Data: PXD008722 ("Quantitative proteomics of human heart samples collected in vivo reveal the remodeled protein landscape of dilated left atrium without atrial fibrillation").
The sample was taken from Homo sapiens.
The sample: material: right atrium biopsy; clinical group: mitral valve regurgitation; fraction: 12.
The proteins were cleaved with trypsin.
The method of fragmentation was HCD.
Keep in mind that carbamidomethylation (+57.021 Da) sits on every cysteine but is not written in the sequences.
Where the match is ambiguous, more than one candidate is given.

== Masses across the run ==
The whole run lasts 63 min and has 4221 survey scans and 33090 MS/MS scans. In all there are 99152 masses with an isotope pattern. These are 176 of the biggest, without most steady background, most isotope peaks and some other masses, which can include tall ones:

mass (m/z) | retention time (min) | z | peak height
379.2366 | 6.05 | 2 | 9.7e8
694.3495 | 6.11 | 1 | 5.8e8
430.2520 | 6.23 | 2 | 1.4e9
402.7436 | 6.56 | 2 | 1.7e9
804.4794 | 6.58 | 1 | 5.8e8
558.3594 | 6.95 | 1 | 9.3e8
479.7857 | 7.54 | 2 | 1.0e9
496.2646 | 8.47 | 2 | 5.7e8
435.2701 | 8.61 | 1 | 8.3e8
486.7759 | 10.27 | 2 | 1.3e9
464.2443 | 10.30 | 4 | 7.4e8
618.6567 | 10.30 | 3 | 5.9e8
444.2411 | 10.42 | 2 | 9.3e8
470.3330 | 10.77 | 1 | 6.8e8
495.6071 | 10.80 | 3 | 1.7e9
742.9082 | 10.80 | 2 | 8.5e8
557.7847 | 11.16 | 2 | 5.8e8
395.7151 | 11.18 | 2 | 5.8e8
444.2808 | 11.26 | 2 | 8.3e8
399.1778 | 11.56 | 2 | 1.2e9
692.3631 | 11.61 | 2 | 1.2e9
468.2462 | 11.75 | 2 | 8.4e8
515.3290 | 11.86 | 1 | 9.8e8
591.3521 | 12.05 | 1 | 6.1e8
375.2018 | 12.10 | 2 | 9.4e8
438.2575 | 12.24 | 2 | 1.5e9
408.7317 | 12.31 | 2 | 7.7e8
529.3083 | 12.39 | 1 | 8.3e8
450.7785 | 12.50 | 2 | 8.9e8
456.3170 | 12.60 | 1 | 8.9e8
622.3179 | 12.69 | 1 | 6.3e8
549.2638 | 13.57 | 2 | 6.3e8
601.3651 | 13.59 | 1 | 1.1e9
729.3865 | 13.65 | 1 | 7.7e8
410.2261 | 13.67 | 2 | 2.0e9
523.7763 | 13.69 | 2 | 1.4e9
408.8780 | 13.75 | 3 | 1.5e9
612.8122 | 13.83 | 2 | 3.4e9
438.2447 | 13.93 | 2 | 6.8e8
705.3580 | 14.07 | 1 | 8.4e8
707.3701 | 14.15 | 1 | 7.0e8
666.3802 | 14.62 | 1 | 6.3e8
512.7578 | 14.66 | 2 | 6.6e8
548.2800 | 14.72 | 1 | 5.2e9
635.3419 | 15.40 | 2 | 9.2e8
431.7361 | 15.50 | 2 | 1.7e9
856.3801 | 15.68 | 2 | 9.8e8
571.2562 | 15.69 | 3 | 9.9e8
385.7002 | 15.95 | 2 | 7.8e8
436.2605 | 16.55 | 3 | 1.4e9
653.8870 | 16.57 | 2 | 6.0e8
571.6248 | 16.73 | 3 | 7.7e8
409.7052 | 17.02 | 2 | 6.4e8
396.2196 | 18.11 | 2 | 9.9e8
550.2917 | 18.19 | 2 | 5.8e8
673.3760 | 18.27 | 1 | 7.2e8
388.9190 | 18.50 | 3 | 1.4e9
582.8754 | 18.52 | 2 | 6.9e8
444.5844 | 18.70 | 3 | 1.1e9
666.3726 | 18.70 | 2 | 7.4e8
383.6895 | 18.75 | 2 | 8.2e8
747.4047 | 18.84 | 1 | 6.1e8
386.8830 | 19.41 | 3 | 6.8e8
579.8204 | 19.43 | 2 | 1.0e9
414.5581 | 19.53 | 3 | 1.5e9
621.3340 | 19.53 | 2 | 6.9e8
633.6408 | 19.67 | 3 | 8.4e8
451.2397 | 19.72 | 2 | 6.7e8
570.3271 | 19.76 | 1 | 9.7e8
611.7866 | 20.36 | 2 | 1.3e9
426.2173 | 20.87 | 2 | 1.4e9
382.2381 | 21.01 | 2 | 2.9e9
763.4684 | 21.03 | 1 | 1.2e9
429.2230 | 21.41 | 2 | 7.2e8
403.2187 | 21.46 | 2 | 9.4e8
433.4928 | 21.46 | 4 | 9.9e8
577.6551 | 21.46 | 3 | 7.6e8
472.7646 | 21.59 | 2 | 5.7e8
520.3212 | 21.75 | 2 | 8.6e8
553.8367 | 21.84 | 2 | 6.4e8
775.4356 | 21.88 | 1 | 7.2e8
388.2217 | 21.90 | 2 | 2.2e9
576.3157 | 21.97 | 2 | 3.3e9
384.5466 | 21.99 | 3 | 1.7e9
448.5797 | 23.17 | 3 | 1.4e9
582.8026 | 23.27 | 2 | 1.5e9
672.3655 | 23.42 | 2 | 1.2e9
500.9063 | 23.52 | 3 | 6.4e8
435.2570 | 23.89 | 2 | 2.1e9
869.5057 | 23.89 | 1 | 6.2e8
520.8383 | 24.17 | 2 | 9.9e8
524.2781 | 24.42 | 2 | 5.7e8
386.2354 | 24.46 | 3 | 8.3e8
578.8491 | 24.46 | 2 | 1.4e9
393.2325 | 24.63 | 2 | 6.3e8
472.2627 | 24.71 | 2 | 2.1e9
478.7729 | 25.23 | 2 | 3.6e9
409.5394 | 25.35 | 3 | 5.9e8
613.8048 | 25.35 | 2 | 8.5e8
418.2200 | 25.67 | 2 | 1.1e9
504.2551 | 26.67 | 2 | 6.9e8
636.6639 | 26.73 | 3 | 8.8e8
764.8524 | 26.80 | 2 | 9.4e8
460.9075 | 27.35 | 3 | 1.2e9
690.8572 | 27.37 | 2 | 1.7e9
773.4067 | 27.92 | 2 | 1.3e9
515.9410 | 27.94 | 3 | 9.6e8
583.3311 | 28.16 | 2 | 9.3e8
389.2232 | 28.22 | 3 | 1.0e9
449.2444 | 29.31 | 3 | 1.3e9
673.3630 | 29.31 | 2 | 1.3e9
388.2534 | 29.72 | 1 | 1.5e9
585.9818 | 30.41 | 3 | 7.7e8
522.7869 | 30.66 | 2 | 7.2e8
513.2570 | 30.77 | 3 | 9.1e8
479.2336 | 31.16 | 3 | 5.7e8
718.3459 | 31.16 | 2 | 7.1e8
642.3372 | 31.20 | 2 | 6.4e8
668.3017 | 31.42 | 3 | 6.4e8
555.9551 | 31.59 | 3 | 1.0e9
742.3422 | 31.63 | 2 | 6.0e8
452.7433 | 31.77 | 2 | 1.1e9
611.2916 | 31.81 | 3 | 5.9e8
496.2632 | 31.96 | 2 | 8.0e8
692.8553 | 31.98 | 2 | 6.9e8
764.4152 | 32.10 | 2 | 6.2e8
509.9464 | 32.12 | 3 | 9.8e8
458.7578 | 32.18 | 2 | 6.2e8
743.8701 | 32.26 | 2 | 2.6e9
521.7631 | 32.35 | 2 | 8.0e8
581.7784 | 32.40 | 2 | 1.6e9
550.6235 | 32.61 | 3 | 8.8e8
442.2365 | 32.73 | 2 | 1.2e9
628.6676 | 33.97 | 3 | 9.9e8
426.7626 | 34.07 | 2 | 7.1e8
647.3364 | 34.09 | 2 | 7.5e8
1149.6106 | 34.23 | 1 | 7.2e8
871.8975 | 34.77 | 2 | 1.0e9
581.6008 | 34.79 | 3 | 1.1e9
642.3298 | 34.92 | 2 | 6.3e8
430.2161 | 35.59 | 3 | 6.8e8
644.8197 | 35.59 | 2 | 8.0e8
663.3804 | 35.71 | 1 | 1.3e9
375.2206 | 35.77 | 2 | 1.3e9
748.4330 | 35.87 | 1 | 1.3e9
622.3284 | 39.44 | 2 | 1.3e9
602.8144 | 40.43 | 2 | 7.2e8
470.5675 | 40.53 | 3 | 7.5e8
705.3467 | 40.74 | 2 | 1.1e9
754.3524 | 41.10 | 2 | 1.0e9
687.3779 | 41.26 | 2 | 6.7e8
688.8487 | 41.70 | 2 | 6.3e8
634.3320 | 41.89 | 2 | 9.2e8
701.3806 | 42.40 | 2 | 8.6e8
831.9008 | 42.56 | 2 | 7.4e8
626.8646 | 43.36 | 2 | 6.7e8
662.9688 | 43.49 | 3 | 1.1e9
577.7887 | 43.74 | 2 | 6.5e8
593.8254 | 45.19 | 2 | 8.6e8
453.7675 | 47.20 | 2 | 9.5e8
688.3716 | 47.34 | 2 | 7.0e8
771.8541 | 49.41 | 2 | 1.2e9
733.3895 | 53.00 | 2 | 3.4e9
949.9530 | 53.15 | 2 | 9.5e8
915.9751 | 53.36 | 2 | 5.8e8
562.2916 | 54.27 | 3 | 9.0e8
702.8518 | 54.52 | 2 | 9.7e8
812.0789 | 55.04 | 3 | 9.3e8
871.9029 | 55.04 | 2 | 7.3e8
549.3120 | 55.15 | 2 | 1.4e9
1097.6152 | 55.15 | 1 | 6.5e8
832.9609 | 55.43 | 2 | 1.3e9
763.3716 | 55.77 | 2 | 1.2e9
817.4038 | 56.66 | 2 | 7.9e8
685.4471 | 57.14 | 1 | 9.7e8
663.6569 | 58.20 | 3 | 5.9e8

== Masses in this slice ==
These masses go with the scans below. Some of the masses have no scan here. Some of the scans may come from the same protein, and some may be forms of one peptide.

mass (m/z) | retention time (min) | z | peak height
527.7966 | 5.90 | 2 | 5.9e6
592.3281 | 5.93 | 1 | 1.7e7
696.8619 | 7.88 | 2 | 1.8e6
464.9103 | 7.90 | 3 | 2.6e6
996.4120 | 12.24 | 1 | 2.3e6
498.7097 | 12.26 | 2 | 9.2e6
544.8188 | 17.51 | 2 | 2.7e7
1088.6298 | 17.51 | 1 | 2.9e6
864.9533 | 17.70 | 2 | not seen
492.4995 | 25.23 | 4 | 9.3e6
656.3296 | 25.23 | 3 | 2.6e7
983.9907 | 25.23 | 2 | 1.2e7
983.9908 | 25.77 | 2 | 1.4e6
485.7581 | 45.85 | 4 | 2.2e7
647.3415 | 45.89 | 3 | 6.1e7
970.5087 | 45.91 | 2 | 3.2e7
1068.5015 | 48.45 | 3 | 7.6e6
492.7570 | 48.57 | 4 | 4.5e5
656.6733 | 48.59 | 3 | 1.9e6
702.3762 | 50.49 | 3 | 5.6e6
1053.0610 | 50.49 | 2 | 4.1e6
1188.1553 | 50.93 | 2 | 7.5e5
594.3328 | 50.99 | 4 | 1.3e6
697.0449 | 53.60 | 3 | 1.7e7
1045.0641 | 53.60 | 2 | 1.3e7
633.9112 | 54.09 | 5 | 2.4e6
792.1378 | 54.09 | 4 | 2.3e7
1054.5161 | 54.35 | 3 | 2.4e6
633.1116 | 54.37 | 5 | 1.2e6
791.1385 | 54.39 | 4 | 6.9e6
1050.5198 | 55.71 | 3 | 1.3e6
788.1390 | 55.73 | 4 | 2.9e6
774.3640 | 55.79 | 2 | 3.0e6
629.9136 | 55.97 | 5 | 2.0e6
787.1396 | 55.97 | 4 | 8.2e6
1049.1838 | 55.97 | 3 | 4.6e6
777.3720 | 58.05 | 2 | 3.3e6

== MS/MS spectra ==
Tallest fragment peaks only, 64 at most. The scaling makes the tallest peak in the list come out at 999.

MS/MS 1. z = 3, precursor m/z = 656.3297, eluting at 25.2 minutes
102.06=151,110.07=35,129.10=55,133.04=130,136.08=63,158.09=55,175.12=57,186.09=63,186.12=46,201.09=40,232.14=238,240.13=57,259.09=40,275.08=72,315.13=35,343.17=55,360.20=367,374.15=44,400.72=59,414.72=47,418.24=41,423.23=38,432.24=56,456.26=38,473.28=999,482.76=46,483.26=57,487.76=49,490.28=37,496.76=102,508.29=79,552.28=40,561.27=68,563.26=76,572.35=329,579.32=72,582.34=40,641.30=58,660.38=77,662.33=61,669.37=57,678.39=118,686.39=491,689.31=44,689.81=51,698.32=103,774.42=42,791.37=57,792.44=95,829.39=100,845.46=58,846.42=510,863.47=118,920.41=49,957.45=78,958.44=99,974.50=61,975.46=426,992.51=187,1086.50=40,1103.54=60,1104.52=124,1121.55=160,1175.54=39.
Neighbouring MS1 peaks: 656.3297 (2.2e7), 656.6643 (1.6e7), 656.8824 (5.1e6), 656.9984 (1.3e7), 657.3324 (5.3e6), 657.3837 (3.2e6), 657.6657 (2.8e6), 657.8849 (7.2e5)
Annotation: y4 (473.28) | y7 (846.42) | y6 (686.39) | y8 (975.46) | y3 (360.20) | y5 (572.35) | y2 (232.14) | b9 (992.51) | b10 (1121.55) | a1 (102.06) | C(cam) immonium (133.04) | y9 (1104.52) | b6 (678.39) | b8 (863.47) | b12(2+) (698.32) | b9(2+) (496.76) | y7-NH3 (829.39) | y8-NH3 (958.44) | b7 (792.44) | b4 (508.29) | y8-H2O (957.45) | b6-H2O (660.38) | b5 (579.32) | internal CN (275.08) | internal NA (186.09) | b9-H2O (974.50) | b10-H2O (1103.54) | b11(2+) (641.30) | b8-H2O (845.46) | y6-NH3 (669.37) | b2-H2O (240.13) | y1 (175.12) | b8(2+) (432.24) | y3-NH3 (343.17) | y1-NH3 (158.09) | b12-NH3(2+) (689.81) | b9-H2O(2+) (487.76) | b12-H2O(2+) (689.31) | internal CNV (374.15) | b7-H2O (774.42) | internal EE (259.09) | internal AE (201.09) | y9-H2O (1086.50) | b10-H2O(2+) (552.28) | y10 (1175.54) | y4-NH3 (456.26) | b8-H2O(2+) (423.23) | b4-H2O (490.28) | internal NAE (315.13) | H immonium (110.07)
Peptide call: EKLHAVNAEECNVLQGR - confident, 99%

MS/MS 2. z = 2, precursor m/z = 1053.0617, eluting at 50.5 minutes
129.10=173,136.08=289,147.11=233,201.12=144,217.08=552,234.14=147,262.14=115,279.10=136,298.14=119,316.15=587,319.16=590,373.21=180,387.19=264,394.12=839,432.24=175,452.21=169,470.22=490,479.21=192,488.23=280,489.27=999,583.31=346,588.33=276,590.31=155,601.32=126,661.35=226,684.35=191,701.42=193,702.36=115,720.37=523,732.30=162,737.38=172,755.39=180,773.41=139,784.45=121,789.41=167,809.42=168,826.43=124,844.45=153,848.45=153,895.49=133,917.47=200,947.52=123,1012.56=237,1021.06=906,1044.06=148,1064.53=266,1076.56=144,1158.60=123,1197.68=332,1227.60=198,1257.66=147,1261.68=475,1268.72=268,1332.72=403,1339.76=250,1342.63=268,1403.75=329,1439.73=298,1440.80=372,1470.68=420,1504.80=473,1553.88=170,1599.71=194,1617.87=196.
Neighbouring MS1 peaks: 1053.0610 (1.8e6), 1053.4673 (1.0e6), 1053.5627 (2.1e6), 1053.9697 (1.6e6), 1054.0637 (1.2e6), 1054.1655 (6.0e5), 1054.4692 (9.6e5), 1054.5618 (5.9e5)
Annotation: y5 (489.27) | prec-CH4SO(2+) (1021.06) | y3 (319.16) | b3 (316.15) | b2 (217.08) | b5-H2O (470.22) | y12 (1261.68) | y15 (1504.80) | y13 (1332.72) | y15-CH4SO (1440.80) | b6-H2O (583.31) | y12-CH4SO (1197.68) | y14 (1403.75) | b5 (488.23) | y6 (588.33) | y13-CH4SO (1268.72) | b4 (387.19) | y14-CH4SO (1339.76) | y10-CH4SO (1012.56) | y1 (147.11) | y16 (1617.87) | y7 (701.42) | b7-H2O (684.35) | b8-H2O (755.39) | y4 (432.24) | y1-H2O (129.10) | y16-CH4SO (1553.88) | y8 (848.45) | b9 (844.45) | prec-H2O(2+) (1044.06) | b13 (1257.66) | y10 (1076.56) | y18(2+) (895.49) | b6 (601.32) | b9-H2O (826.43) | y9 (947.52) | b12 (1158.60) | y8-CH4SO (784.45) | b3-H2O (298.14) | y2 (262.14) | b7 (702.36)
Peptide call: SEVATLTAAGKEVM(ox)LVGIGDK - confident, 99%

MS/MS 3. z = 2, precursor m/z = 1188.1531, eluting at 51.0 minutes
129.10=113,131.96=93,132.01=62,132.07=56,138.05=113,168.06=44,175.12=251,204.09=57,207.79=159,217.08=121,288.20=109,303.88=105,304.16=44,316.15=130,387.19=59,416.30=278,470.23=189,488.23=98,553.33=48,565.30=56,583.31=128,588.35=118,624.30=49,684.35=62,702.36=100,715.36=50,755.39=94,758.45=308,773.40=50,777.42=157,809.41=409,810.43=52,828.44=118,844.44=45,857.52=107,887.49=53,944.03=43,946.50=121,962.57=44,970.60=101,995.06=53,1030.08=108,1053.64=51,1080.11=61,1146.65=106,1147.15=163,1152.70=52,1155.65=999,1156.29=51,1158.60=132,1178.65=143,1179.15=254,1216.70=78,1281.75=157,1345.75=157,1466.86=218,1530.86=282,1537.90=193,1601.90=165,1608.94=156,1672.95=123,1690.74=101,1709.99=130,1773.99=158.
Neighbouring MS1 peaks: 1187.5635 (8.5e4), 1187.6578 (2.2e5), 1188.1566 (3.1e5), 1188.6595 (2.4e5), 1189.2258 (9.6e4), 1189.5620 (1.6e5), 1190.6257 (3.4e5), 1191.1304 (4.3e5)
Annotation: prec-CH4SO(2+) (1155.65) | y7 (758.45) | y14 (1530.86) | y3 (416.30) | prec-NH3(2+) (1179.15) | y1 (175.12) | y14-CH4SO (1466.86) | y15-CH4SO (1537.90) | b5-H2O (470.23) | y15 (1601.90) | y17 (1773.99) | y12 (1345.75) | y12-CH4SO (1281.75) | y16-CH4SO (1608.94) | prec-H2O(2+) (1178.65) | b12 (1158.60) | b3 (316.15) | y17-CH4SO (1709.99) | b6-H2O (583.31) | y16 (1672.95) | b2 (217.08) | y5 (588.35) | b17-H2O(2+) (828.44) | y2 (288.20) | y20(2+) (1030.08) | y8 (857.52) | y9 (970.60) | b7 (702.36) | b5 (488.23) | b8-H2O (755.39) | y11 (1216.70) | b7-H2O (684.35) | b4 (387.19) | y17(2+) (887.49) | y11-CH4SO (1152.70) | y10-CH4SO (1053.64) | b8 (773.40) | b9 (844.44) | y18(2+) (944.03)
Peptide call: SEVATLTAAGKEVM(ox)LVGIGDKIR via the M+1 peak - confident, 99%

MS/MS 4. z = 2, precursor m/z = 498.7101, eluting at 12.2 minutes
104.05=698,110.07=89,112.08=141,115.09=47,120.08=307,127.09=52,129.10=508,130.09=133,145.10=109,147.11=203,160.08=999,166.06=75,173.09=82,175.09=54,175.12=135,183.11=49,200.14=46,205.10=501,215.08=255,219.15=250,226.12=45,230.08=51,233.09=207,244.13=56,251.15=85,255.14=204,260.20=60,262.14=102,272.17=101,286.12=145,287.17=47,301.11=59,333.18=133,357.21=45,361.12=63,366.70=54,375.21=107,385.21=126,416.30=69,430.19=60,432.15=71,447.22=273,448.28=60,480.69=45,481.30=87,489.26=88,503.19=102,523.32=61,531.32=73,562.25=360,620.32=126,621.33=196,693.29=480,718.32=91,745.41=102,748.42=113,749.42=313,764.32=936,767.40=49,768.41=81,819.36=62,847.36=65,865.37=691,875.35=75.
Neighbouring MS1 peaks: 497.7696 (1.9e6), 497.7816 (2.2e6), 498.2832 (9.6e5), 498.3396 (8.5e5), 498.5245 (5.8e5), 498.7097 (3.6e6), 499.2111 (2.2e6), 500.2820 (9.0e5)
Annotation: y7 (764.32) | M immonium (104.05) | y8 (865.37) | y1-H2O (129.10) | a2 (205.10) | y6 (693.29) | y5 (562.25) | y4 (447.22) | b2-H2O (215.08) | b2 (233.09) | y1 (147.11) | b3-H2O (286.12) | y1-NH3 (130.09) | y3 (333.18) | internal TA-CO (145.10) | y2 (262.14) | internal TA (173.09) | internal AMDN (432.15) | y8-H2O (847.36) | internal MDN (361.12) | y4-NH3 (430.19) | internal DNA (301.11) | y2-H2O (244.13) | internal DN (230.08)
Peptide call: MTAMDNAS(fo)K - probable, 90%

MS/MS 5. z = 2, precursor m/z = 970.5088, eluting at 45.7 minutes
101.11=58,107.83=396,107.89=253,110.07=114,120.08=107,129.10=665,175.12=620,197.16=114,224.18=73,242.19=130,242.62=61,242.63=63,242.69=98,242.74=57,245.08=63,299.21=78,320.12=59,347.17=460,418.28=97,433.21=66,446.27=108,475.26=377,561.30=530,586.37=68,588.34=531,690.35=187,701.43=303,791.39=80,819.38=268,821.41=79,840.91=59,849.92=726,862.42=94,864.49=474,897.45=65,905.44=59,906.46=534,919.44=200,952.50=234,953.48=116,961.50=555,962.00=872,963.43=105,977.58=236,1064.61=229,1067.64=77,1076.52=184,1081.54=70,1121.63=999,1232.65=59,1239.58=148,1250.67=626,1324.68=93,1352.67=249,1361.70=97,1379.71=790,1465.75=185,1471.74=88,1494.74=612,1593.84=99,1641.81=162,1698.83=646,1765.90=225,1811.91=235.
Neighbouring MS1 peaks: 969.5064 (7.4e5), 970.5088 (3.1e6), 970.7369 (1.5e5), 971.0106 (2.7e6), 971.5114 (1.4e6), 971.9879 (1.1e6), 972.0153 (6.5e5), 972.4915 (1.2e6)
Annotation: y10 (1121.63) | prec-NH3(2+) (962.00) | y12 (1379.71) | y15(2+) (849.92) | y15 (1698.83) | y11 (1250.67) | y1 (175.12) | y13 (1494.74) | prec-H2O(2+) (961.50) | y16(2+) (906.46) | y5 (588.34) | b5 (561.30) | y7 (864.49) | y3 (347.17) | y4 (475.26) | y6 (701.43) | b7 (819.38) | b12 (1352.67) | y8 (977.58) | y16 (1811.91) | y9 (1064.61) | b16 (1765.90) | b6 (690.35) | b13 (1465.75) | b10 (1076.52) | y14 (1641.81) | b11 (1239.58) | b2 (242.19) | b4 (446.27) | F immonium (120.08) | b9 (963.43) | b14 (1593.84) | a4 (418.28) | y12-H2O (1361.70) | a12 (1324.68) | a7 (791.39) | y14(2+) (821.41) | b3 (299.21) | b2-H2O (224.18) | internal LGFD (433.21) | y16-H2O(2+) (897.45) | internal DE (245.08) | internal GFD (320.12) | y11-H2O (1232.65) | y15-H2O(2+) (840.91) | a1 (101.11)
Peptide call: KLGFDEEGSLYILKGDR - confident, 99%

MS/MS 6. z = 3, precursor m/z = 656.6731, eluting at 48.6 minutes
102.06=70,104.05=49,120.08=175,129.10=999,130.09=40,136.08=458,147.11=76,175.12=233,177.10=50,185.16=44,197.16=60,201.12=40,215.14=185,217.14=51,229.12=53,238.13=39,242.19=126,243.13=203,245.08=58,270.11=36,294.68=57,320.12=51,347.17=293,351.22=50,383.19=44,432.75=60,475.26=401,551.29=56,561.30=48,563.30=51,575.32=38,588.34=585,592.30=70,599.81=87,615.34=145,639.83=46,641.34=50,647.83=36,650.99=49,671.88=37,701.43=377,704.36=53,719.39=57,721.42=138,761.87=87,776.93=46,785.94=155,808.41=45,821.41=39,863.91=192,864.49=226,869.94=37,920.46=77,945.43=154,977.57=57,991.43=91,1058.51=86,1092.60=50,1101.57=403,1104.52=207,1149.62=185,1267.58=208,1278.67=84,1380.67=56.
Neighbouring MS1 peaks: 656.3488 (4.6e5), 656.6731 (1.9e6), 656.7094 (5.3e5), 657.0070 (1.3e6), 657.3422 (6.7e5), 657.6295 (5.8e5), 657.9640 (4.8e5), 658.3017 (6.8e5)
Compared with scan 5, the neutral mass is about 27.99 Da heavier. Shared peaks include that scan's b5, y1, y3, y4, y5, y6, y7 and y8. Shifted by that mass: that scan's b9 to 991.43, b10 to 1104.52, b11 to 1267.58, b12 to 1380.67, y9 to 1092.60.
Annotation: y5 (588.34) | Y immonium (136.08) | y4 (475.26) | y6 (701.43) | y3 (347.17) | y1 (175.12) | y7 (864.49) | b11 (1267.58) | b10 (1104.52) | y15(2+) (863.91) | y10 (1149.62) | F immonium (120.08) | b2 (242.19) | b9 (991.43) | y13(2+) (761.87) | y11 (1278.67) | y16(2+) (920.46) | E immonium (102.06) | y7(2+) (432.75) | internal DE (245.08) | y8 (977.57) | y5(2+) (294.68) | b12 (1380.67) | y12(2+) (704.36) | internal S(fo)L (229.12) | internal GFD (320.12) | y9 (1092.60) | y6(2+) (351.22) | prec-NH3(3+) (650.99) | b5 (561.30) | y11(2+) (639.83) | internal S(fo)L-CO (201.12) | y4(2+) (238.13) | y10(2+) (575.32)
Peptide call: KLGFDEEGS(fo)LYILKGDR - probable, 90%

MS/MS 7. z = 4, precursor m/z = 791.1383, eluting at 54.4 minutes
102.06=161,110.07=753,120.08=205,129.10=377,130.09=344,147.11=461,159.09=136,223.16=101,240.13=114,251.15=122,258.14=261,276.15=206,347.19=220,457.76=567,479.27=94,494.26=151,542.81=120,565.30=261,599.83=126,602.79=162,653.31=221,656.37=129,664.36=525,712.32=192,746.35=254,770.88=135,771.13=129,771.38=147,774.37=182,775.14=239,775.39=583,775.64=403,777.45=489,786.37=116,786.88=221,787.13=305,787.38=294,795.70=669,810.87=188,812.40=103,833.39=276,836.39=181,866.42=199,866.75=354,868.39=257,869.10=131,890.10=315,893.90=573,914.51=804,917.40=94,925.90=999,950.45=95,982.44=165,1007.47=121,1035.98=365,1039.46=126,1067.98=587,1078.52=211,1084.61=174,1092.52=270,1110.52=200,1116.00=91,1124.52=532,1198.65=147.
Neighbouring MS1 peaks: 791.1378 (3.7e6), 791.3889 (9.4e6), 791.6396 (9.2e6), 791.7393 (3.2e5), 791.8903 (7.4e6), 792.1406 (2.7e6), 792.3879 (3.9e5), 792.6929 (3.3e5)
Annotation: b14(2+) (925.90) | y8 (914.51) | H immonium (110.07) | b19(3+) (795.70) | b17(2+) (1067.98) | prec-CH4SO(4+) 13C (775.39) | y8(2+) (457.76) | b18(2+) (1124.52) | y6 (664.36) | y7 (777.45) | y1 (147.11) | prec-CH4SO(4+) 13C2 (775.64) | y1-H2O (129.10) | b21(3+) 13C (866.75) | y1-NH3 (130.09) | b22(3+) (890.10) | prec-NH3(4+) 13C (787.13) | prec-NH3(4+) 13C2 (787.38) | b20(3+) (833.39) | y2-H2O (258.14) | y5 (565.30) | b13(2+) (868.39) | b11(2+) (746.35) | prec-CH4SO(4+) (775.14) | b10(2+) (653.31) | prec-NH3(4+) (786.88) | y3 (347.19) | y2 (276.15) | F immonium (120.08) | b21(3+) (866.42) | b17(3+) (712.32) | b12(2+) (810.87) | y10 (1084.61) | b15(2+) (982.44) | b9(2+) (602.79) | E immonium (102.06) | y4 (494.26) | y11 (1198.65) | W immonium (159.09) | y12(2+) (656.37) | y11(2+) (599.83) | b16(2+) (1039.46) | internal IH (251.15) | y10(2+) (542.81) | internal IH-CO (223.16) | b14-NH3(2+) (917.40) | b18-NH3(2+) (1116.00)
Peptide call: RLRPEEM(ox)FETWEDDLNGIHIVAFAEK - confident, 99%

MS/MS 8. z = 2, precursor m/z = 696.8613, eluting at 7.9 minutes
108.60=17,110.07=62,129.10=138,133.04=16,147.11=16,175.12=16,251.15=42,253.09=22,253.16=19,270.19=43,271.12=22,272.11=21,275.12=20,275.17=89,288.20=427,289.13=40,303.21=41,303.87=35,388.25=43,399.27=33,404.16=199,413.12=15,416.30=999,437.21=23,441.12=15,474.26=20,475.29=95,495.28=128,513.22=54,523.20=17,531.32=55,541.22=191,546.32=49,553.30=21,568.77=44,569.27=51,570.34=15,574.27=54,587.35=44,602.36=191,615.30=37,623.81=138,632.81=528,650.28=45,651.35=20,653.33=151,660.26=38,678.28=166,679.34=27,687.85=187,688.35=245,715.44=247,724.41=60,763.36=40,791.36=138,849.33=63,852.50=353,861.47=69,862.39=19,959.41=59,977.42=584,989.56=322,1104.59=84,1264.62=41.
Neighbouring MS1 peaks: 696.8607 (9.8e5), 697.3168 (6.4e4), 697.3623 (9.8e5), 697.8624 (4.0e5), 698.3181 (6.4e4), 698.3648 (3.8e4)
Annotation: y3 (416.30) | b8 (977.42) | y10(2+) (632.81) | y7 (852.50) | y8 (989.56) | y6 (715.44) | prec-NH3(2+) (688.35) | b3 (404.16) | b4 (541.22) | y5 (602.36) | prec-H2O(2+) (687.85) | b5 (678.28) | b6 (791.36) | b10(2+) (623.81) | y1-H2O (129.10) | y8(2+) (495.28) | y9 (1104.59) | H immonium (110.07) | b8-H2O (959.41) | y4 (531.32) | a4 (513.22) | a5 (650.28) | internal LR (270.19) | internal HI (251.15) | y10 (1264.62) | y2 (303.21) | a6 (763.36) | b2 (289.13) | b5-H2O (660.26) | b10-NH3(2+) (615.30) | y3-NH3 (399.27) | internal HIAD (437.21) | internal DH (253.09) | b2-H2O (271.12) | b2-NH3 (272.11) | internal HH (275.12) | b7 (862.39) | b4-H2O (523.20) | C(cam) immonium (133.04) | y1 (147.11) | internal CDH (413.12)
Peptide call: KCDHHIADLRK - confident, 99%

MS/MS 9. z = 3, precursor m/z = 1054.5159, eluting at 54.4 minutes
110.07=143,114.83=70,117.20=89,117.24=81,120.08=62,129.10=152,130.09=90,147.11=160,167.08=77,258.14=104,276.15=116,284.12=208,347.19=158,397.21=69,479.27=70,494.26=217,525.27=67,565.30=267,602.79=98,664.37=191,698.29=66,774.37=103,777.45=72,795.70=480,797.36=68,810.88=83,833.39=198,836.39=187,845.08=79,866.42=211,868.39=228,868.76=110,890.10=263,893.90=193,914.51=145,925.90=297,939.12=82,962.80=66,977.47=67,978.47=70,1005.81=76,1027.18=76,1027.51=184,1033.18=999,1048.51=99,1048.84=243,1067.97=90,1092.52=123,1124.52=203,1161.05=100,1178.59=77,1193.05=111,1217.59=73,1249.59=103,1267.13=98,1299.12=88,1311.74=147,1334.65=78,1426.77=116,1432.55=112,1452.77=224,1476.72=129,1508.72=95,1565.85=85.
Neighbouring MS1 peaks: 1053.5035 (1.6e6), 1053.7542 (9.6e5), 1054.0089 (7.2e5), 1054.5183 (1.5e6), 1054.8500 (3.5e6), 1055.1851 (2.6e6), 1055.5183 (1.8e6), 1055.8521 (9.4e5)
Same neutral mass as scan 7, in a different charge state and at about the same time. Shared peaks include scan 7's y1, y2, y3, y4, y5, y6, y7 and y8.
Annotation: prec-CH4SO(3+) (1033.18) | b14(2+) (925.90) | y5 (565.30) | prec-NH3(3+) (1048.84) | b13(2+) (868.39) | y4 (494.26) | b18(2+) (1124.52) | y6 (664.37) | y1 (147.11) | y3 (347.19) | y1-H2O (129.10) | y12 (1311.74) | y8 (914.51) | H immonium (110.07) | y13 (1426.77) | y2 (276.15) | b19(2+) (1193.05) | y2-H2O (258.14) | b20(2+) (1249.59) | prec-H2O(3+) (1048.51) | b9(2+) (602.79) | b17(2+) (1067.97) | y1-NH3 (130.09) | b21(2+) (1299.12) | b12(2+) (810.88) | b22(2+) (1334.65) | y7 (777.45) | F immonium (120.08)
Peptide call: RLRPEEM(ox)FETWEDDLNGIHIVAFAEK - confident, 99%

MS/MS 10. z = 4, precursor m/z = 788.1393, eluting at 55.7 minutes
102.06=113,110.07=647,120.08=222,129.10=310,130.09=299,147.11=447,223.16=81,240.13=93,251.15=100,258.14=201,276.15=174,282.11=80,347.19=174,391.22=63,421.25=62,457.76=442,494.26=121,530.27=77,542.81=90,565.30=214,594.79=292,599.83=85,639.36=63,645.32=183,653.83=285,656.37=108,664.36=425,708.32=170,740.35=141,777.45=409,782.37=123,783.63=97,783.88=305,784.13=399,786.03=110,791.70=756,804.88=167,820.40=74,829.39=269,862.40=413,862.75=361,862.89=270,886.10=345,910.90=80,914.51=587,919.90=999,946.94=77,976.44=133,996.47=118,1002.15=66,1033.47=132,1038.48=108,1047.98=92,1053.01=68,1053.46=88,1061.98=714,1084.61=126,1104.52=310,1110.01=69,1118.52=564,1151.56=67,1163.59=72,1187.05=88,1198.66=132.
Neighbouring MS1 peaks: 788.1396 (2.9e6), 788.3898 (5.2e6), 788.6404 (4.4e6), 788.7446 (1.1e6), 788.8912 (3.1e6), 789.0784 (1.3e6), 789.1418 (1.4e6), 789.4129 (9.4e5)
Compared with scan 7, the neutral mass is about 12.00 Da lighter. Shared peaks include scan 7's y7, y8, y8(2+), y10, y10(2+), y11, y11(2+) and y12(2+). Moved by the same mass, divided by the ion's charge: that scan's b11(2+) to 740.35, b12(2+) to 804.88, b14(2+) to 919.90, b15(2+) to 976.44, b16(2+) to 1033.47.
Annotation: b14(2+) (919.90) | b19(3+) (791.70) | b17(2+) (1061.98) | H immonium (110.07) | y8 (914.51) | b18(2+) (1118.52) | y1 (147.11) | y8(2+) (457.76) | y6 (664.36) | y7 (777.45) | prec-NH3(4+) 13C (784.13) | b22(3+) (886.10) | y1-H2O (129.10) | prec-NH3(4+) (783.88) | y1-NH3 (130.09) | b9(2+) (594.79) | b20(3+) (829.39) | F immonium (120.08) | y5 (565.30) | y2-H2O (258.14) | b10(2+) (645.32) | y2 (276.15) | y3 (347.19) | b17(3+) (708.32) | b12(2+) (804.88) | b11(2+) (740.35) | b15(2+) (976.44) | y11 (1198.66) | b16(2+) (1033.47) | y10 (1084.61) | y4 (494.26) | E immonium (102.06) | y12(2+) (656.37) | internal IH (251.15) | prec-H2O(4+) (783.63) | y10(2+) (542.81) | b19(2+) (1187.05) | b17-NH3(2+) (1053.46) | y11(2+) (599.83) | internal IH-CO (223.16) | b14-H2O(2+) (910.90) | b8(2+) (530.27) | b18-NH3(2+) (1110.01) | b6(2+) (391.22) | internal GIHI (421.25)
Peptide call: RLRPEEMFETW(kyn)EDDLNGIHIVAFAEK - probable, 90%

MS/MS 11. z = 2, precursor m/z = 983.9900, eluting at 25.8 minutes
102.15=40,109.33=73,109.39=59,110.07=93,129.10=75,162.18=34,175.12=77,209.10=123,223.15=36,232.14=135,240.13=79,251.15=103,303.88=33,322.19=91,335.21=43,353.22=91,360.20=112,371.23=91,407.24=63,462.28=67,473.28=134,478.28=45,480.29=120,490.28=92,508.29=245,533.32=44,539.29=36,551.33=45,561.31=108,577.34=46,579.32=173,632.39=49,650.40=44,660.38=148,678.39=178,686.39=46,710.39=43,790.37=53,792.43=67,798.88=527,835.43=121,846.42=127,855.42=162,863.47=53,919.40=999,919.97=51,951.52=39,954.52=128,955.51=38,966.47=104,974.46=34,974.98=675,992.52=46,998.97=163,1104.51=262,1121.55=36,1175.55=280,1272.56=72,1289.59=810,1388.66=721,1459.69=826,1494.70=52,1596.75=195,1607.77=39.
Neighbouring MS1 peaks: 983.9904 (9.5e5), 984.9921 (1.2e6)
The same neutral mass as scan 1, in a different charge state. Recurring here: that scan's y1, y2, y3, y4, y6, y7, y9 and y10.
Annotation: y13 (1459.69) | y11 (1289.59) | y12 (1388.66) | prec-H2O(2+) (974.98) | y14(2+) (798.88) | y10 (1175.55) | y9 (1104.51) | b4 (508.29) | y14 (1596.75) | b6 (678.39) | b5 (579.32) | y15(2+) (855.42) | b6-H2O (660.38) | y2 (232.14) | y4 (473.28) | y7 (846.42) | internal HA (209.10) | a4 (480.29) | y3 (360.20) | b5-H2O (561.31) | internal LH (251.15) | H immonium (110.07) | b4-H2O (490.28) | b3 (371.23) | b3-H2O (353.22) | internal LHA (322.19) | b2-H2O (240.13) | y1 (175.12) | y11-NH3 (1272.56) | b7 (792.43) | y14-NH3(2+) (790.37) | b8 (863.47) | b13 (1494.70) | b9 (992.52) | y6 (686.39) | a5 (551.33) | a6 (650.40) | b14 (1607.77) | b10 (1121.55) | internal LH-CO (223.15)
Peptide call: EKLHAVNAEECNVLQGR - confident, 99%

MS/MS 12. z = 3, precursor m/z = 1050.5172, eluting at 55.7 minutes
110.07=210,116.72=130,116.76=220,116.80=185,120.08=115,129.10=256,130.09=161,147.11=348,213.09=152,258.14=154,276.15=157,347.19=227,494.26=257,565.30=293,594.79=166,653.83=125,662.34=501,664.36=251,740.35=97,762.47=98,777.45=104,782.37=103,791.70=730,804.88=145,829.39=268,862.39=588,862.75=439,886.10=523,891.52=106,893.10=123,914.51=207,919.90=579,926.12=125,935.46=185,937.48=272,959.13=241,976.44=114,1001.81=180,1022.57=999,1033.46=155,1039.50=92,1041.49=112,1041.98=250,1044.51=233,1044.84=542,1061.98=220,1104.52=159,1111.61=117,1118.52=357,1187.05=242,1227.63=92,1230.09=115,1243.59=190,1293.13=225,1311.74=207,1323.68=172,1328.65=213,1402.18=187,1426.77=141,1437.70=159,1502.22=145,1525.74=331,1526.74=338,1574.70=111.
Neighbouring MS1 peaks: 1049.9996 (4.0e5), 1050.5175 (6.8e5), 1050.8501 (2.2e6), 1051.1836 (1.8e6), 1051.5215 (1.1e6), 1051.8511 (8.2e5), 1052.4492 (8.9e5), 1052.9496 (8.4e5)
The same neutral mass as scan 10, in a different charge state and at about the same time. Shared peaks include scan 10's y1, y2, y3, y4, y5, y6, y7 and y8.
Annotation: b13(2+) (862.39) | b14(2+) (919.90) | prec-NH3(3+) (1044.84) | b18(2+) (1118.52) | y1 (147.11) | y5 (565.30) | y4 (494.26) | y1-H2O (129.10) | y6 (664.36) | b19(2+) (1187.05) | prec-H2O(3+) (1044.51) | y3 (347.19) | b21(2+) (1293.13) | b17(2+) (1061.98) | b22(2+) (1328.65) | H immonium (110.07) | y12 (1311.74) | y8 (914.51) | b20(2+) (1243.59) | b23(2+) (1402.18) | b9(2+) (594.79) | y1-NH3 (130.09) | b24(2+) (1437.70) | y2 (276.15) | b16(2+) (1033.46) | y2-H2O (258.14) | b12(2+) (804.88) | b25(2+) (1502.22) | y13 (1426.77) | F immonium (120.08) | b15(2+) (976.44) | y7 (777.45) | b11(2+) (740.35)
Peptide call: RLRPEEMFETW(kyn)EDDLNGIHIVAFAEK - probable, 85%

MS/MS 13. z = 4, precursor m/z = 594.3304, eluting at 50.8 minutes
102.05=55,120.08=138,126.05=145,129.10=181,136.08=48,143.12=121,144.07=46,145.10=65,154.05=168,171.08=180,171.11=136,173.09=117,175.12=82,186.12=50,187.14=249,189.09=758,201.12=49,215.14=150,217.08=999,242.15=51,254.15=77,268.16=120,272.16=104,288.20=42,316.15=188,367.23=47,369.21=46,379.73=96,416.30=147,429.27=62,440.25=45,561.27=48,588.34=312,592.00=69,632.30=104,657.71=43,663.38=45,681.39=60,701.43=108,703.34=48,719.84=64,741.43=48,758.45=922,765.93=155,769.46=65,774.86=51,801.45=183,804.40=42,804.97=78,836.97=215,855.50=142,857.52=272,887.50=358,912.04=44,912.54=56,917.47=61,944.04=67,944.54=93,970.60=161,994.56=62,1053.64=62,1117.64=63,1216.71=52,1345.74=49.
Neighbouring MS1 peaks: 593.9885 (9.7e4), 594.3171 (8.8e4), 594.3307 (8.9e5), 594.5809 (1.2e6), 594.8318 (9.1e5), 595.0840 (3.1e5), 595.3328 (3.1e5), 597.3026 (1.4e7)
Compared with scan 2, this peptide measures about 269.18 Da heavier. Recurring here: that scan's b2 and b3. Moved by the same mass: that scan's y1 to 416.30 (y3 here), y3 to 588.34 (y5 here), y4 to 701.43 (y6 here), y5 to 758.45 (y7 here), y6 to 857.52 (y8 here).
Annotation: b2 (217.08) | y7 (758.45) | a2 (189.09) | y17(2+) (887.50) | y5 (588.34) | y8 (857.52) | internal TL-CO (187.14) | y16(2+) (836.97) | b3 (316.15) | y15(2+) (801.45) | y9 (970.60) | y14(2+) (765.93) | internal TL (215.14) | y3 (416.30) | y17-CH4SO(2+) (855.50) | internal VA (171.11) | internal VA-CO (143.12) | internal AT (173.09) | y6 (701.43) | internal VAT (272.16) | y7(2+) (379.73) | y18(2+) 13C (944.54) | y1 (175.12) | y16-CH4SO(2+) (804.97) | internal VAT-H2O (254.15) | y17(3+) (592.00) | y18(2+) (944.04) | internal AT-CO (145.10) | y15-CH4SO(2+) (769.46) | y10 (1117.64) | y10-CH4SO (1053.64) | y19(2+) (994.56) | y8(2+) (429.27) | y18-CH4SO(2+) 13C (912.54) | E immonium (102.05) | y11 (1216.71) | internal GK (186.12) | y12 (1345.74) | y7-NH3 (741.43) | y19(3+) (663.38) | y18-CH4SO(2+) (912.04) | y2 (288.20)
Peptide call: SEVATLTAAGKEVM(ox)LVGIGDKIR - confident, 99%

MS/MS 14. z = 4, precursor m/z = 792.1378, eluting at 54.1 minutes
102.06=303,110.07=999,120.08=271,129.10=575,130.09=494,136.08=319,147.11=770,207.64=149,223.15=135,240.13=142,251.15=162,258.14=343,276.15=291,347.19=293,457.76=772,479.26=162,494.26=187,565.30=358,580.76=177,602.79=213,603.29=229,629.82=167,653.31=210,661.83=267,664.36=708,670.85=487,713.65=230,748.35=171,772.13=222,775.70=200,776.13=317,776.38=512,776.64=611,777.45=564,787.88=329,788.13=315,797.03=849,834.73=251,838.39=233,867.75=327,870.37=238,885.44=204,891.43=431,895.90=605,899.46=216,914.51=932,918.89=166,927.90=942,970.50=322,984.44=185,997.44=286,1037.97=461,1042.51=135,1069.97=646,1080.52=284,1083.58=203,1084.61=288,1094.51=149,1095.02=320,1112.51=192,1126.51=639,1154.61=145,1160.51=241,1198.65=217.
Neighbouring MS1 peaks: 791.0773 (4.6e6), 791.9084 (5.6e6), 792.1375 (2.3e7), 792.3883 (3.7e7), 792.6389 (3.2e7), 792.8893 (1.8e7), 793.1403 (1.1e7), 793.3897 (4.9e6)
Relative to scan 9, this peptide measures about 4.00 Da heavier. Shared peaks include that scan's y1, y2, y3, y4, y5, y6, y7 and y8. Shifted by that mass, divided by the ion's charge: scan 9's b14(2+) to 927.90, b17(2+) to 1069.97, b18(2+) to 1126.51.
Annotation: H immonium (110.07) | b14(2+) (927.90) | y8 (914.51) | b19(3+) (797.03) | y8(2+) (457.76) | y1 (147.11) | y6 (664.36) | b17(2+) (1069.97) | b18(2+) (1126.51) | prec-CH4SO(4+) 13C2 (776.64) | y1-H2O (129.10) | y7 (777.45) | prec-CH4SO(4+) 13C (776.38) | y1-NH3 (130.09) | b22(3+) (891.43) | y5 (565.30) | y2-H2O (258.14) | prec-NH3(4+) (787.88) | b21(3+) (867.75) | prec-CH4SO(4+) (776.13) | prec-NH3(4+) 13C (788.13) | E immonium (102.06) | y3 (347.19) | y2 (276.15) | y10 (1084.61) | F immonium (120.08) | b20(3+) (834.73) | b17(3+) (713.65) | b9(2+) 13C (603.29) | y11 (1198.65) | b9(2+) (602.79) | b10(2+) (653.31) | y4 (494.26) | b15(2+) (984.44) | b11(2+) (748.35) | b14-H2O(2+) (918.89) | internal IH (251.15) | internal IH-CO (223.15)
Peptide call: RLRPEEM(ox)FETW(kyn)EDDLNGIHIVAFAEK - probable, 85%

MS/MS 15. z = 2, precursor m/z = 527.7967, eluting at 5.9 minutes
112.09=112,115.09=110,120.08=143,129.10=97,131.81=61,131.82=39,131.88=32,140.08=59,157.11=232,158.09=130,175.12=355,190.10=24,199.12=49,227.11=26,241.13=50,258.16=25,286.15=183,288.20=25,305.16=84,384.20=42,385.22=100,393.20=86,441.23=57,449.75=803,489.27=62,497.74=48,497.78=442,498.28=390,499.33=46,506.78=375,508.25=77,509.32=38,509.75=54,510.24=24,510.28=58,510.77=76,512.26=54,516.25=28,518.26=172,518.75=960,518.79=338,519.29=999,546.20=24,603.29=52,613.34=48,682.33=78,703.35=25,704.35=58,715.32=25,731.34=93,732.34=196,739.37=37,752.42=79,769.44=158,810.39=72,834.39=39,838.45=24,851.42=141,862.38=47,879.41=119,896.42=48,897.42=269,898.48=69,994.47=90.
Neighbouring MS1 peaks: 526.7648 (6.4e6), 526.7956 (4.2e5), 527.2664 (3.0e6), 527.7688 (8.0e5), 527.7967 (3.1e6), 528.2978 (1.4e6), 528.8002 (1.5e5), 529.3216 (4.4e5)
Annotation: prec-NH3(2+) (519.29) | y8(2+) (449.75) | y1 (175.12) | prec-H2O(2+) (518.79) | y1-H2O (157.11) | b2 (286.15) | y7 (769.44) | y1-NH3 (158.09) | R-NH3 immonium (112.09) | y7(2+) (385.22) | y7-NH3 (752.42) | y8 (898.48) | y8-NH3(2+) (441.23) | b7(2+) (384.20) | y2 (288.20) | a2 (258.16)
Peptide call: REPGGNRLR - probable, 90%
Likely co-fragmented peptide: RSQGSSQFR (2+, m/z 526.76): b5 (516.25) | b6 (603.29) | b7 (731.34) | y8 (896.42)

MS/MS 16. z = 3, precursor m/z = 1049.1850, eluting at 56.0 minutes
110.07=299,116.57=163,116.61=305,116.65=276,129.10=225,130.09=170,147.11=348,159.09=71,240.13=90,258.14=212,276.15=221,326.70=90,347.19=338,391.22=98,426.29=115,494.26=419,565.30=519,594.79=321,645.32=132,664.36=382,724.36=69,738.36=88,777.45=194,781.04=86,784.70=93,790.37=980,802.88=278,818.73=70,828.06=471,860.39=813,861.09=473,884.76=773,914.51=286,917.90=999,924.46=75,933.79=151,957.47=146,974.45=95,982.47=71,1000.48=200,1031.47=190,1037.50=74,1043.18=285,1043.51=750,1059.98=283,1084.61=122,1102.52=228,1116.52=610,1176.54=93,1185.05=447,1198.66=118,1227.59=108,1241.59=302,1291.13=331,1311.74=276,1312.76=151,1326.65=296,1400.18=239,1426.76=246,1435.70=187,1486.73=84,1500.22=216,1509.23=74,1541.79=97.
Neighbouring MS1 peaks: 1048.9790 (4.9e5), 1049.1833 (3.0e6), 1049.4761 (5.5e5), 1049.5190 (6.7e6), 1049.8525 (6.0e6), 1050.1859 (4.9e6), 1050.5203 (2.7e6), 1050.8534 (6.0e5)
Compared with scan 10, this peptide measures about 3.99 Da lighter. The peaks in common include that scan's y3, y4, y5, y6, y7, y8, y10 and y11. Moved by the same mass, divided by the ion's charge: scan 10's b11(2+) to 738.36, b12(2+) to 802.88, b14(2+) to 917.90, b15(2+) to 974.45, b16(2+) to 1031.47.
Annotation: b14(2+) (917.90) | b13(2+) (860.39) | prec-NH3(3+) (1043.51) | b18(2+) (1116.52) | y5 (565.30) | b19(2+) (1185.05) | y4 (494.26) | y6 (664.36) | y1 (147.11) | y3 (347.19) | b21(2+) (1291.13) | b9(2+) (594.79) | b20(2+) (1241.59) | H immonium (110.07) | b22(2+) (1326.65) | y8 (914.51) | prec-H2O(3+) (1043.18) | b17(2+) (1059.98) | b12(2+) (802.88) | y12 (1311.74) | y13 (1426.76) | b23(2+) (1400.18) | y1-H2O (129.10) | y2 (276.15) | b25(2+) (1500.22) | y2-H2O (258.14) | y7 (777.45) | b16(2+) (1031.47) | b24(2+) (1435.70) | y1-NH3 (130.09) | b10(2+) (645.32) | y10 (1084.61) | y11 (1198.66) | b3 (426.29) | b6(2+) (391.22) | y14 (1541.79) | b15(2+) (974.45) | b19-NH3(2+) (1176.54) | b5(2+) (326.70) | b11(2+) (738.36) | W immonium (159.09)
Peptide call: RLRPEEMFETWEDDLNGIHIVAFAEK - confident, 99%

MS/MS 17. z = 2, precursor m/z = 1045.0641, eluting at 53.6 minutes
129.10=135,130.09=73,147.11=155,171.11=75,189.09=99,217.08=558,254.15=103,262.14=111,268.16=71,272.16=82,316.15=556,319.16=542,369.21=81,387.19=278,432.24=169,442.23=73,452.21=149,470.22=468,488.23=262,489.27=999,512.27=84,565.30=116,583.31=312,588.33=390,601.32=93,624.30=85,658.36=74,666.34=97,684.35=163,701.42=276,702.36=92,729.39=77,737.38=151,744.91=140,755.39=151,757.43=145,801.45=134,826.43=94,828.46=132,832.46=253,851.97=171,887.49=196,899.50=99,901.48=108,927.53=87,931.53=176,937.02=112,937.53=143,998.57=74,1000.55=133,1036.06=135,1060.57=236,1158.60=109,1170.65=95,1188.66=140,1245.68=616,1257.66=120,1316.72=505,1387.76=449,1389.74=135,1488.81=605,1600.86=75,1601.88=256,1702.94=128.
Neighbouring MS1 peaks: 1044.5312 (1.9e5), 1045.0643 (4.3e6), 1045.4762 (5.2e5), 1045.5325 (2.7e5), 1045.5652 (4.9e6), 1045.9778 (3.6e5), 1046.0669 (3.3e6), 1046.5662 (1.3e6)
Against scan 2, this peptide measures about 16.00 Da lighter. Shared peaks include scan 2's b13, y1, y2, y3, y4, y5, y6 and y7. Moved by the same mass: scan 2's y8 to 832.46, y9 to 931.53, y10 to 1060.57, y12 to 1245.68, y13 to 1316.72.
Annotation: y5 (489.27) | y12 (1245.68) | y15 (1488.81) | b2 (217.08) | b3 (316.15) | y3 (319.16) | y13 (1316.72) | b5-H2O (470.22) | y14 (1387.76) | y6 (588.33) | b6-H2O (583.31) | b4 (387.19) | y7 (701.42) | b5 (488.23) | y16 (1601.88) | y8 (832.46) | y10 (1060.57) | y18(2+) (887.49) | y9 (931.53) | y17(2+) (851.97) | y4 (432.24) | b7-H2O (684.35) | y1 (147.11) | b8-H2O (755.39) | y19(2+) 13C (937.53) | y15(2+) (744.91) | y11 (1188.66) | y1-H2O (129.10) | prec-H2O(2+) (1036.06) | y16(2+) (801.45) | y17 (1702.94) | b13 (1257.66) | y19(2+) (937.02) | y2 (262.14) | b12 (1158.60) | internal VAT-H2O (254.15) | a2 (189.09) | y11-H2O (1170.65) | b9-H2O (826.43) | b6 (601.32) | b7 (702.36) | internal VAT (272.16) | b16 (1600.86) | internal VA (171.11) | y1-NH3 (130.09)
Peptide call: SEVATLTAAGKEVMLVGIGDK - confident, 99%

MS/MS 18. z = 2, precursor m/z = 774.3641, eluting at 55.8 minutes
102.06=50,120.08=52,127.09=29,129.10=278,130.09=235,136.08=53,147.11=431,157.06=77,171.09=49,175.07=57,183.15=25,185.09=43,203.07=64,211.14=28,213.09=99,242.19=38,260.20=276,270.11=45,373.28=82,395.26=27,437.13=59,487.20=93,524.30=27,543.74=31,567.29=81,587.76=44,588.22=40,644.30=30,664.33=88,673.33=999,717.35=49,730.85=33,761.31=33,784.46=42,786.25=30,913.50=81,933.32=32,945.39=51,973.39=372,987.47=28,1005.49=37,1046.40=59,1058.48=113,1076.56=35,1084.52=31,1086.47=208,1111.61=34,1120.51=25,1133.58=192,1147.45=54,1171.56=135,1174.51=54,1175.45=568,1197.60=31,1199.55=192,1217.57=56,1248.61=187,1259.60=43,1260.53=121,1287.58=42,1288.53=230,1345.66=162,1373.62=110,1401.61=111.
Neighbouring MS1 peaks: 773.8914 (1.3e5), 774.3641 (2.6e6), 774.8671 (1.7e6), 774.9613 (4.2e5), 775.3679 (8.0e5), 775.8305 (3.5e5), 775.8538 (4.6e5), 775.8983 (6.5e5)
Annotation: y11(2+) (673.33) | b10 (1175.45) | y1 (147.11) | y1-H2O (129.10) | y2 (260.20) | y1-NH3 (130.09) | b11 (1288.53) | y9 (1133.58) | y10 (1248.61) | y11 (1345.66) | a11 (1260.53) | b12 (1401.61) | a12 (1373.62) | internal DP (213.09) | y11-H2O(2+) (664.33) | y3 (373.28) | y9(2+) (567.29) | y7 (913.50) | b2 (203.07) | b9 (1046.40) | a2 (175.07) | a10 (1147.45) | Y immonium (136.08) | F immonium (120.08) | E immonium (102.06) | internal PDG (270.11) | internal DP-CO (185.09) | y2-H2O (242.19) | y8 (1076.56) | y12(2+) (730.85) | b8 (933.32) | b7 (786.25)
Peptide call: SDPDGYEFLEILK, carrying a sodium ion in place of a proton (+21.982 Da) at an undetermined site - probable, 90%

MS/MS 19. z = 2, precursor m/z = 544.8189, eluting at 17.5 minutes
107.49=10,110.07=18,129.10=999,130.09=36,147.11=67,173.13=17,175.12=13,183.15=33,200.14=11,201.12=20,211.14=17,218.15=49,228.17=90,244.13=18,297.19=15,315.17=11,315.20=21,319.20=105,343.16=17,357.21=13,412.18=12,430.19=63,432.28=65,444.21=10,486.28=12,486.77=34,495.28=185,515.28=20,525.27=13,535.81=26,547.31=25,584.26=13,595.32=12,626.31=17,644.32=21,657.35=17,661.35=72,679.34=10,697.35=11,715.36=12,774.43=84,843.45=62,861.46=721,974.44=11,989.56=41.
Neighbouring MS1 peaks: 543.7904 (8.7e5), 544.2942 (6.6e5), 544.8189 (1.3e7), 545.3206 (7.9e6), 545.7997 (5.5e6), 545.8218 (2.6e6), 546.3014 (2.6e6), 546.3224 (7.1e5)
Annotation: y1-H2O (129.10) | y8 (861.46) | y9(2+) (495.28) | y3 (319.20) | b2 (228.17) | y7 (774.43) | y6 (661.35) | y1 (147.11) | y4 (432.28) | internal SLND (430.19) | y8-H2O (843.45) | y2 (218.15) | y9 (989.56) | y1-NH3 (130.09) | y9-NH3(2+) (486.77) | prec-H2O(2+) (535.81) | y5 (547.31) | b3 (315.20) | y6-NH3 (644.32) | y2-NH3 (201.12) | internal LND (343.16) | b2-NH3 (211.14) | b6 (657.35) | b3-H2O (297.19) | y9-H2O(2+) (486.28) | y2-H2O (200.14) | internal SLN (315.17) | internal NDIT (444.21)
Peptide call: VKSLNDITAK - confident, 99%

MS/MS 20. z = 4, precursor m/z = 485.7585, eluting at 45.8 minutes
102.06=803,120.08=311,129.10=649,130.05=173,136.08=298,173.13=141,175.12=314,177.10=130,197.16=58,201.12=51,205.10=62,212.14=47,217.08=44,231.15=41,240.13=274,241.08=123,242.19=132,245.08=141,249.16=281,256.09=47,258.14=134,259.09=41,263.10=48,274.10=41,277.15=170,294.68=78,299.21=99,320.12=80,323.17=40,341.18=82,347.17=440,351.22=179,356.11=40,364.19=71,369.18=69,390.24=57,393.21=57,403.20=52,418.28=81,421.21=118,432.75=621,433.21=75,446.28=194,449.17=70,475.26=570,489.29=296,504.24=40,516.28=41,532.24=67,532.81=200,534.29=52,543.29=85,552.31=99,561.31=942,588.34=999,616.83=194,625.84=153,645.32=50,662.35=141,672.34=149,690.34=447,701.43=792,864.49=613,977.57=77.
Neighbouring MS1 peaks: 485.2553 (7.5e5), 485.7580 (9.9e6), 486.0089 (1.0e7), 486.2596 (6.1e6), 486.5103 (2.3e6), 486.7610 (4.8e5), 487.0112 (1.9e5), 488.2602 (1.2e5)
The same neutral mass as scan 5, in a different charge state and at about the same time. Shared peaks include scan 5's b6, y1, y3, y4, y5, y6, y7 and y8.
Annotation: y5 (588.34) | E immonium (102.06) | y6 (701.43) | y7(2+) (432.75) | y7 (864.49) | y4 (475.26) | b6 (690.34) | y3 (347.17) | y1 (175.12) | F immonium (120.08) | Y immonium (136.08) | y8(2+) (489.29) | internal LY-CO (249.16) | internal GSL-H2O (240.13) | y9(2+) (532.81) | b4 (446.28) | y11-H2O(2+) (616.83) | y6(2+) (351.22) | internal LY (277.15) | y11(2+) (625.84) | b6-H2O (672.34) | internal DE (245.08) | internal SL-CO (173.13) | a6 (662.35) | internal GSL (258.14) | b2 (242.19) | internal GF-CO (177.10) | internal EE-H2O (241.08) | internal GSLY (421.21) | y10-H2O(2+) (552.31) | b3 (299.21) | b5-H2O (543.29) | a4 (418.28) | internal GFD (320.12) | y5(2+) (294.68) | y8 (977.57) | internal LGFD (433.21) | internal SLY (364.19) | internal GFDE (449.17) | internal GF (205.10) | internal LYI (390.24) | internal SL (201.12) | internal FD (263.10) | internal EGS-H2O (256.09) | internal DE-CO (217.08) | internal EGS (274.10) | internal EE (259.09)
Peptide call: KLGFDEEGSLYILKGDR - confident, 99%

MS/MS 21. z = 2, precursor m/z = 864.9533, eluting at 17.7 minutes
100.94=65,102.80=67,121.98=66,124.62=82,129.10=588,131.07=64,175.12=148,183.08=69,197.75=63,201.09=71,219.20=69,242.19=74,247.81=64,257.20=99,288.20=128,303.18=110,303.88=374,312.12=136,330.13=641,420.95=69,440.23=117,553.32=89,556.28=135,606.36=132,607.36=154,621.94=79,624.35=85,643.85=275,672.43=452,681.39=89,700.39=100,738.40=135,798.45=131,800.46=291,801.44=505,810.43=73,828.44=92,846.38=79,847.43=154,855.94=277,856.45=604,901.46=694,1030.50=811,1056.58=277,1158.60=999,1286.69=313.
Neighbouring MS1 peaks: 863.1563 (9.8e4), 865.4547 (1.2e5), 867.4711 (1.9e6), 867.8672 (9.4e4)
Annotation: y9 (1158.60) | y8 (1030.50) | y7 (901.46) | b3 (330.13) | prec-NH3(2+) (856.45) | y10 (1286.69) | prec-H2O(2+) (855.94) | y10(2+) (643.85) | y1 (175.12) | b3-H2O (312.12) | y6 (738.40) | y3 (440.23) | y2 (303.18) | y11(2+) (700.39) | internal KK (257.20) | b7 (828.44) | y4 (553.32) | b6-H2O (681.39) | y5 (624.35) | internal LK (242.19) | b7-H2O (810.43) | b2 (201.09) | b2-H2O (183.08)
Peptide call: EAELKKEYNALHQR - confident, 99%

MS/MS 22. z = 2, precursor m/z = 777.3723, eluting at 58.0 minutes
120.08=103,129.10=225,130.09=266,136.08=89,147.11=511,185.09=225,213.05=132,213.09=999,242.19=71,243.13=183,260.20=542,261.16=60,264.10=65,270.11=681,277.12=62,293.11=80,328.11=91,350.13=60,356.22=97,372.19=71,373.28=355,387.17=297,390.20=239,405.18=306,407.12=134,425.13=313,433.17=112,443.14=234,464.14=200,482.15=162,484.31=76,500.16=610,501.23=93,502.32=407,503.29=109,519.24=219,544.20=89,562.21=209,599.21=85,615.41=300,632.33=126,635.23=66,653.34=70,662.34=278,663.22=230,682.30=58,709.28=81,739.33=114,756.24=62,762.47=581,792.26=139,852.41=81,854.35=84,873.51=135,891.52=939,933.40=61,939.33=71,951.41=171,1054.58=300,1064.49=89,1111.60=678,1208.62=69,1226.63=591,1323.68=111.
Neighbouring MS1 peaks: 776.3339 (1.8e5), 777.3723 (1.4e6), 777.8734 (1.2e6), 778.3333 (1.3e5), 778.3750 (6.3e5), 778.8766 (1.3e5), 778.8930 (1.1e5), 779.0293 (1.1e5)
Against scan 18, the neutral mass is about 6.02 Da heavier. Shared peaks include scan 18's y1, y2 and y3. Moved by the same mass: that scan's b7 to 792.26, b8 to 939.33.
Annotation: internal DP (213.09) | y7 (891.52) | internal PDG (270.11) | y9 (1111.60) | b5 (500.16) | y10 (1226.63) | y6 (762.47) | y2 (260.20) | y1 (147.11) | y4 (502.32) | y3 (373.28) | b4-H2O (425.13) | y5 (615.41) | y8 (1054.58) | y11(2+) (662.34) | y1-NH3 (130.09) | internal EFL (390.20) | b4 (443.14) | b6 (663.22) | y1-H2O (129.10) | internal DP-CO (185.09) | internal EFLE (519.24) | internal PDGYE (562.21) | internal LE (243.13) | b5-H2O (482.15) | b7 (792.26) | y7-H2O (873.51) | b2-H2O (213.05) | internal PDGY (433.17) | y11 (1323.68) | internal FLEI (503.29) | F immonium (120.08) | internal LEI (356.22) | b3 (328.11) | Y immonium (136.08) | internal PDGYEF (709.28) | internal YE (293.11) | y4-H2O (484.31) | internal EFL-H2O (372.19) | b8 (939.33) | y2-H2O (242.19) | y11-H2O(2+) (653.34) | y10-H2O (1208.62) | a6 (635.23) | internal EF (277.12) | internal FL (261.16) | internal GYE (350.13)
Peptide call: (fo)-SDPDGYEFLEILK - probable, 85%

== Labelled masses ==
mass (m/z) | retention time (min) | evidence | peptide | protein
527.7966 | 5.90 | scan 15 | REPGGNRLR | FASN
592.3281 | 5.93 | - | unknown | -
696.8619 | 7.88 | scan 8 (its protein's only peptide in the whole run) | KCDHHIADLRK | GAS7 (rests on one peptide)
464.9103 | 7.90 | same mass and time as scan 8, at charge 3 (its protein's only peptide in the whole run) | KCDHHIADLRK | GAS7 (rests on one peptide)
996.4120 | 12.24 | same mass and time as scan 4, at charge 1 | MTAMDNAS(fo)K | ATP5F1C
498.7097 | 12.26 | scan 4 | MTAMDNAS(fo)K | ATP5F1C
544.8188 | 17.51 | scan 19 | VKSLNDITAK | ATP5PO
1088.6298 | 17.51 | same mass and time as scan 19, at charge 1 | VKSLNDITAK | ATP5PO
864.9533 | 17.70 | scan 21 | EAELKKEYNALHQR | SPAG9
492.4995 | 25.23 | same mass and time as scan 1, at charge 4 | EKLHAVNAEECNVLQGR | ECI2
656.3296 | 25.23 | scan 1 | EKLHAVNAEECNVLQGR | ECI2
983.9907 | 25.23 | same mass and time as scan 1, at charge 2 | EKLHAVNAEECNVLQGR | ECI2
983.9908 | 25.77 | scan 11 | EKLHAVNAEECNVLQGR | ECI2
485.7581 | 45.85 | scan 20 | KLGFDEEGSLYILKGDR | CASQ2
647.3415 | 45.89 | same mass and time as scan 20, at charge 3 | KLGFDEEGSLYILKGDR | CASQ2
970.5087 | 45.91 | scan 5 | KLGFDEEGSLYILKGDR | CASQ2
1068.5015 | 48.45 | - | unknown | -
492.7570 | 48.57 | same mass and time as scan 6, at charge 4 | KLGFDEEGS(fo)LYILKGDR | CASQ2
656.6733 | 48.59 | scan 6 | KLGFDEEGS(fo)LYILKGDR | CASQ2
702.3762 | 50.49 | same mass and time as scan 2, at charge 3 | SEVATLTAAGKEVM(ox)LVGIGDK | ATP5F1C
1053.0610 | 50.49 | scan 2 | SEVATLTAAGKEVM(ox)LVGIGDK | ATP5F1C
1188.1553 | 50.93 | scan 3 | SEVATLTAAGKEVM(ox)LVGIGDKIR via the M+1 peak | ATP5F1C
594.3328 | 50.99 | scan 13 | SEVATLTAAGKEVM(ox)LVGIGDKIR | ATP5F1C
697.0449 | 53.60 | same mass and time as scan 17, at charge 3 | SEVATLTAAGKEVMLVGIGDK | ATP5F1C
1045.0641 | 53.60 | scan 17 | SEVATLTAAGKEVMLVGIGDK | ATP5F1C
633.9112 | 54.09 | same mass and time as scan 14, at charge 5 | RLRPEEM(ox)FETW(kyn)EDDLNGIHIVAFAEK | CASQ2
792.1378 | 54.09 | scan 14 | RLRPEEM(ox)FETW(kyn)EDDLNGIHIVAFAEK | CASQ2
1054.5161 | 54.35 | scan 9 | RLRPEEM(ox)FETWEDDLNGIHIVAFAEK | CASQ2
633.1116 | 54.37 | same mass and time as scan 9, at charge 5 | RLRPEEM(ox)FETWEDDLNGIHIVAFAEK | CASQ2
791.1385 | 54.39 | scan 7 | RLRPEEM(ox)FETWEDDLNGIHIVAFAEK | CASQ2
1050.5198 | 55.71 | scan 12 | RLRPEEMFETW(kyn)EDDLNGIHIVAFAEK | CASQ2
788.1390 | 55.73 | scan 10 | RLRPEEMFETW(kyn)EDDLNGIHIVAFAEK | CASQ2
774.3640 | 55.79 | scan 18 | SDPDGYEFLEILK with a sodium ion in place of a proton (+21.982 Da) (unlocalised) | CASQ2
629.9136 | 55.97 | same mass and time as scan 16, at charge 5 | RLRPEEMFETWEDDLNGIHIVAFAEK | CASQ2
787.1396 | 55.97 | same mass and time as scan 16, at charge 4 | RLRPEEMFETWEDDLNGIHIVAFAEK | CASQ2
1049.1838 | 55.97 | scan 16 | RLRPEEMFETWEDDLNGIHIVAFAEK | CASQ2
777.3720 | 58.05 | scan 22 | (fo)-SDPDGYEFLEILK | CASQ2

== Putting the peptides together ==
- Scans 2, 3, 4, 13 and 17: 3 peptides of ATP synthase F(1) complex subunit gamma, mitochondrial (ATP5F1C, P36542). These scans cover residues 116-138 and 254-262 of its 298 residues.
- Scans 5, 6, 7, 9, 10, 12, 14, 16, 18, 20 and 22: 3 peptides of Calsequestrin-2 (CASQ2, O14958). These scans cover residues 105-121 and 251-289 of its 399 residues.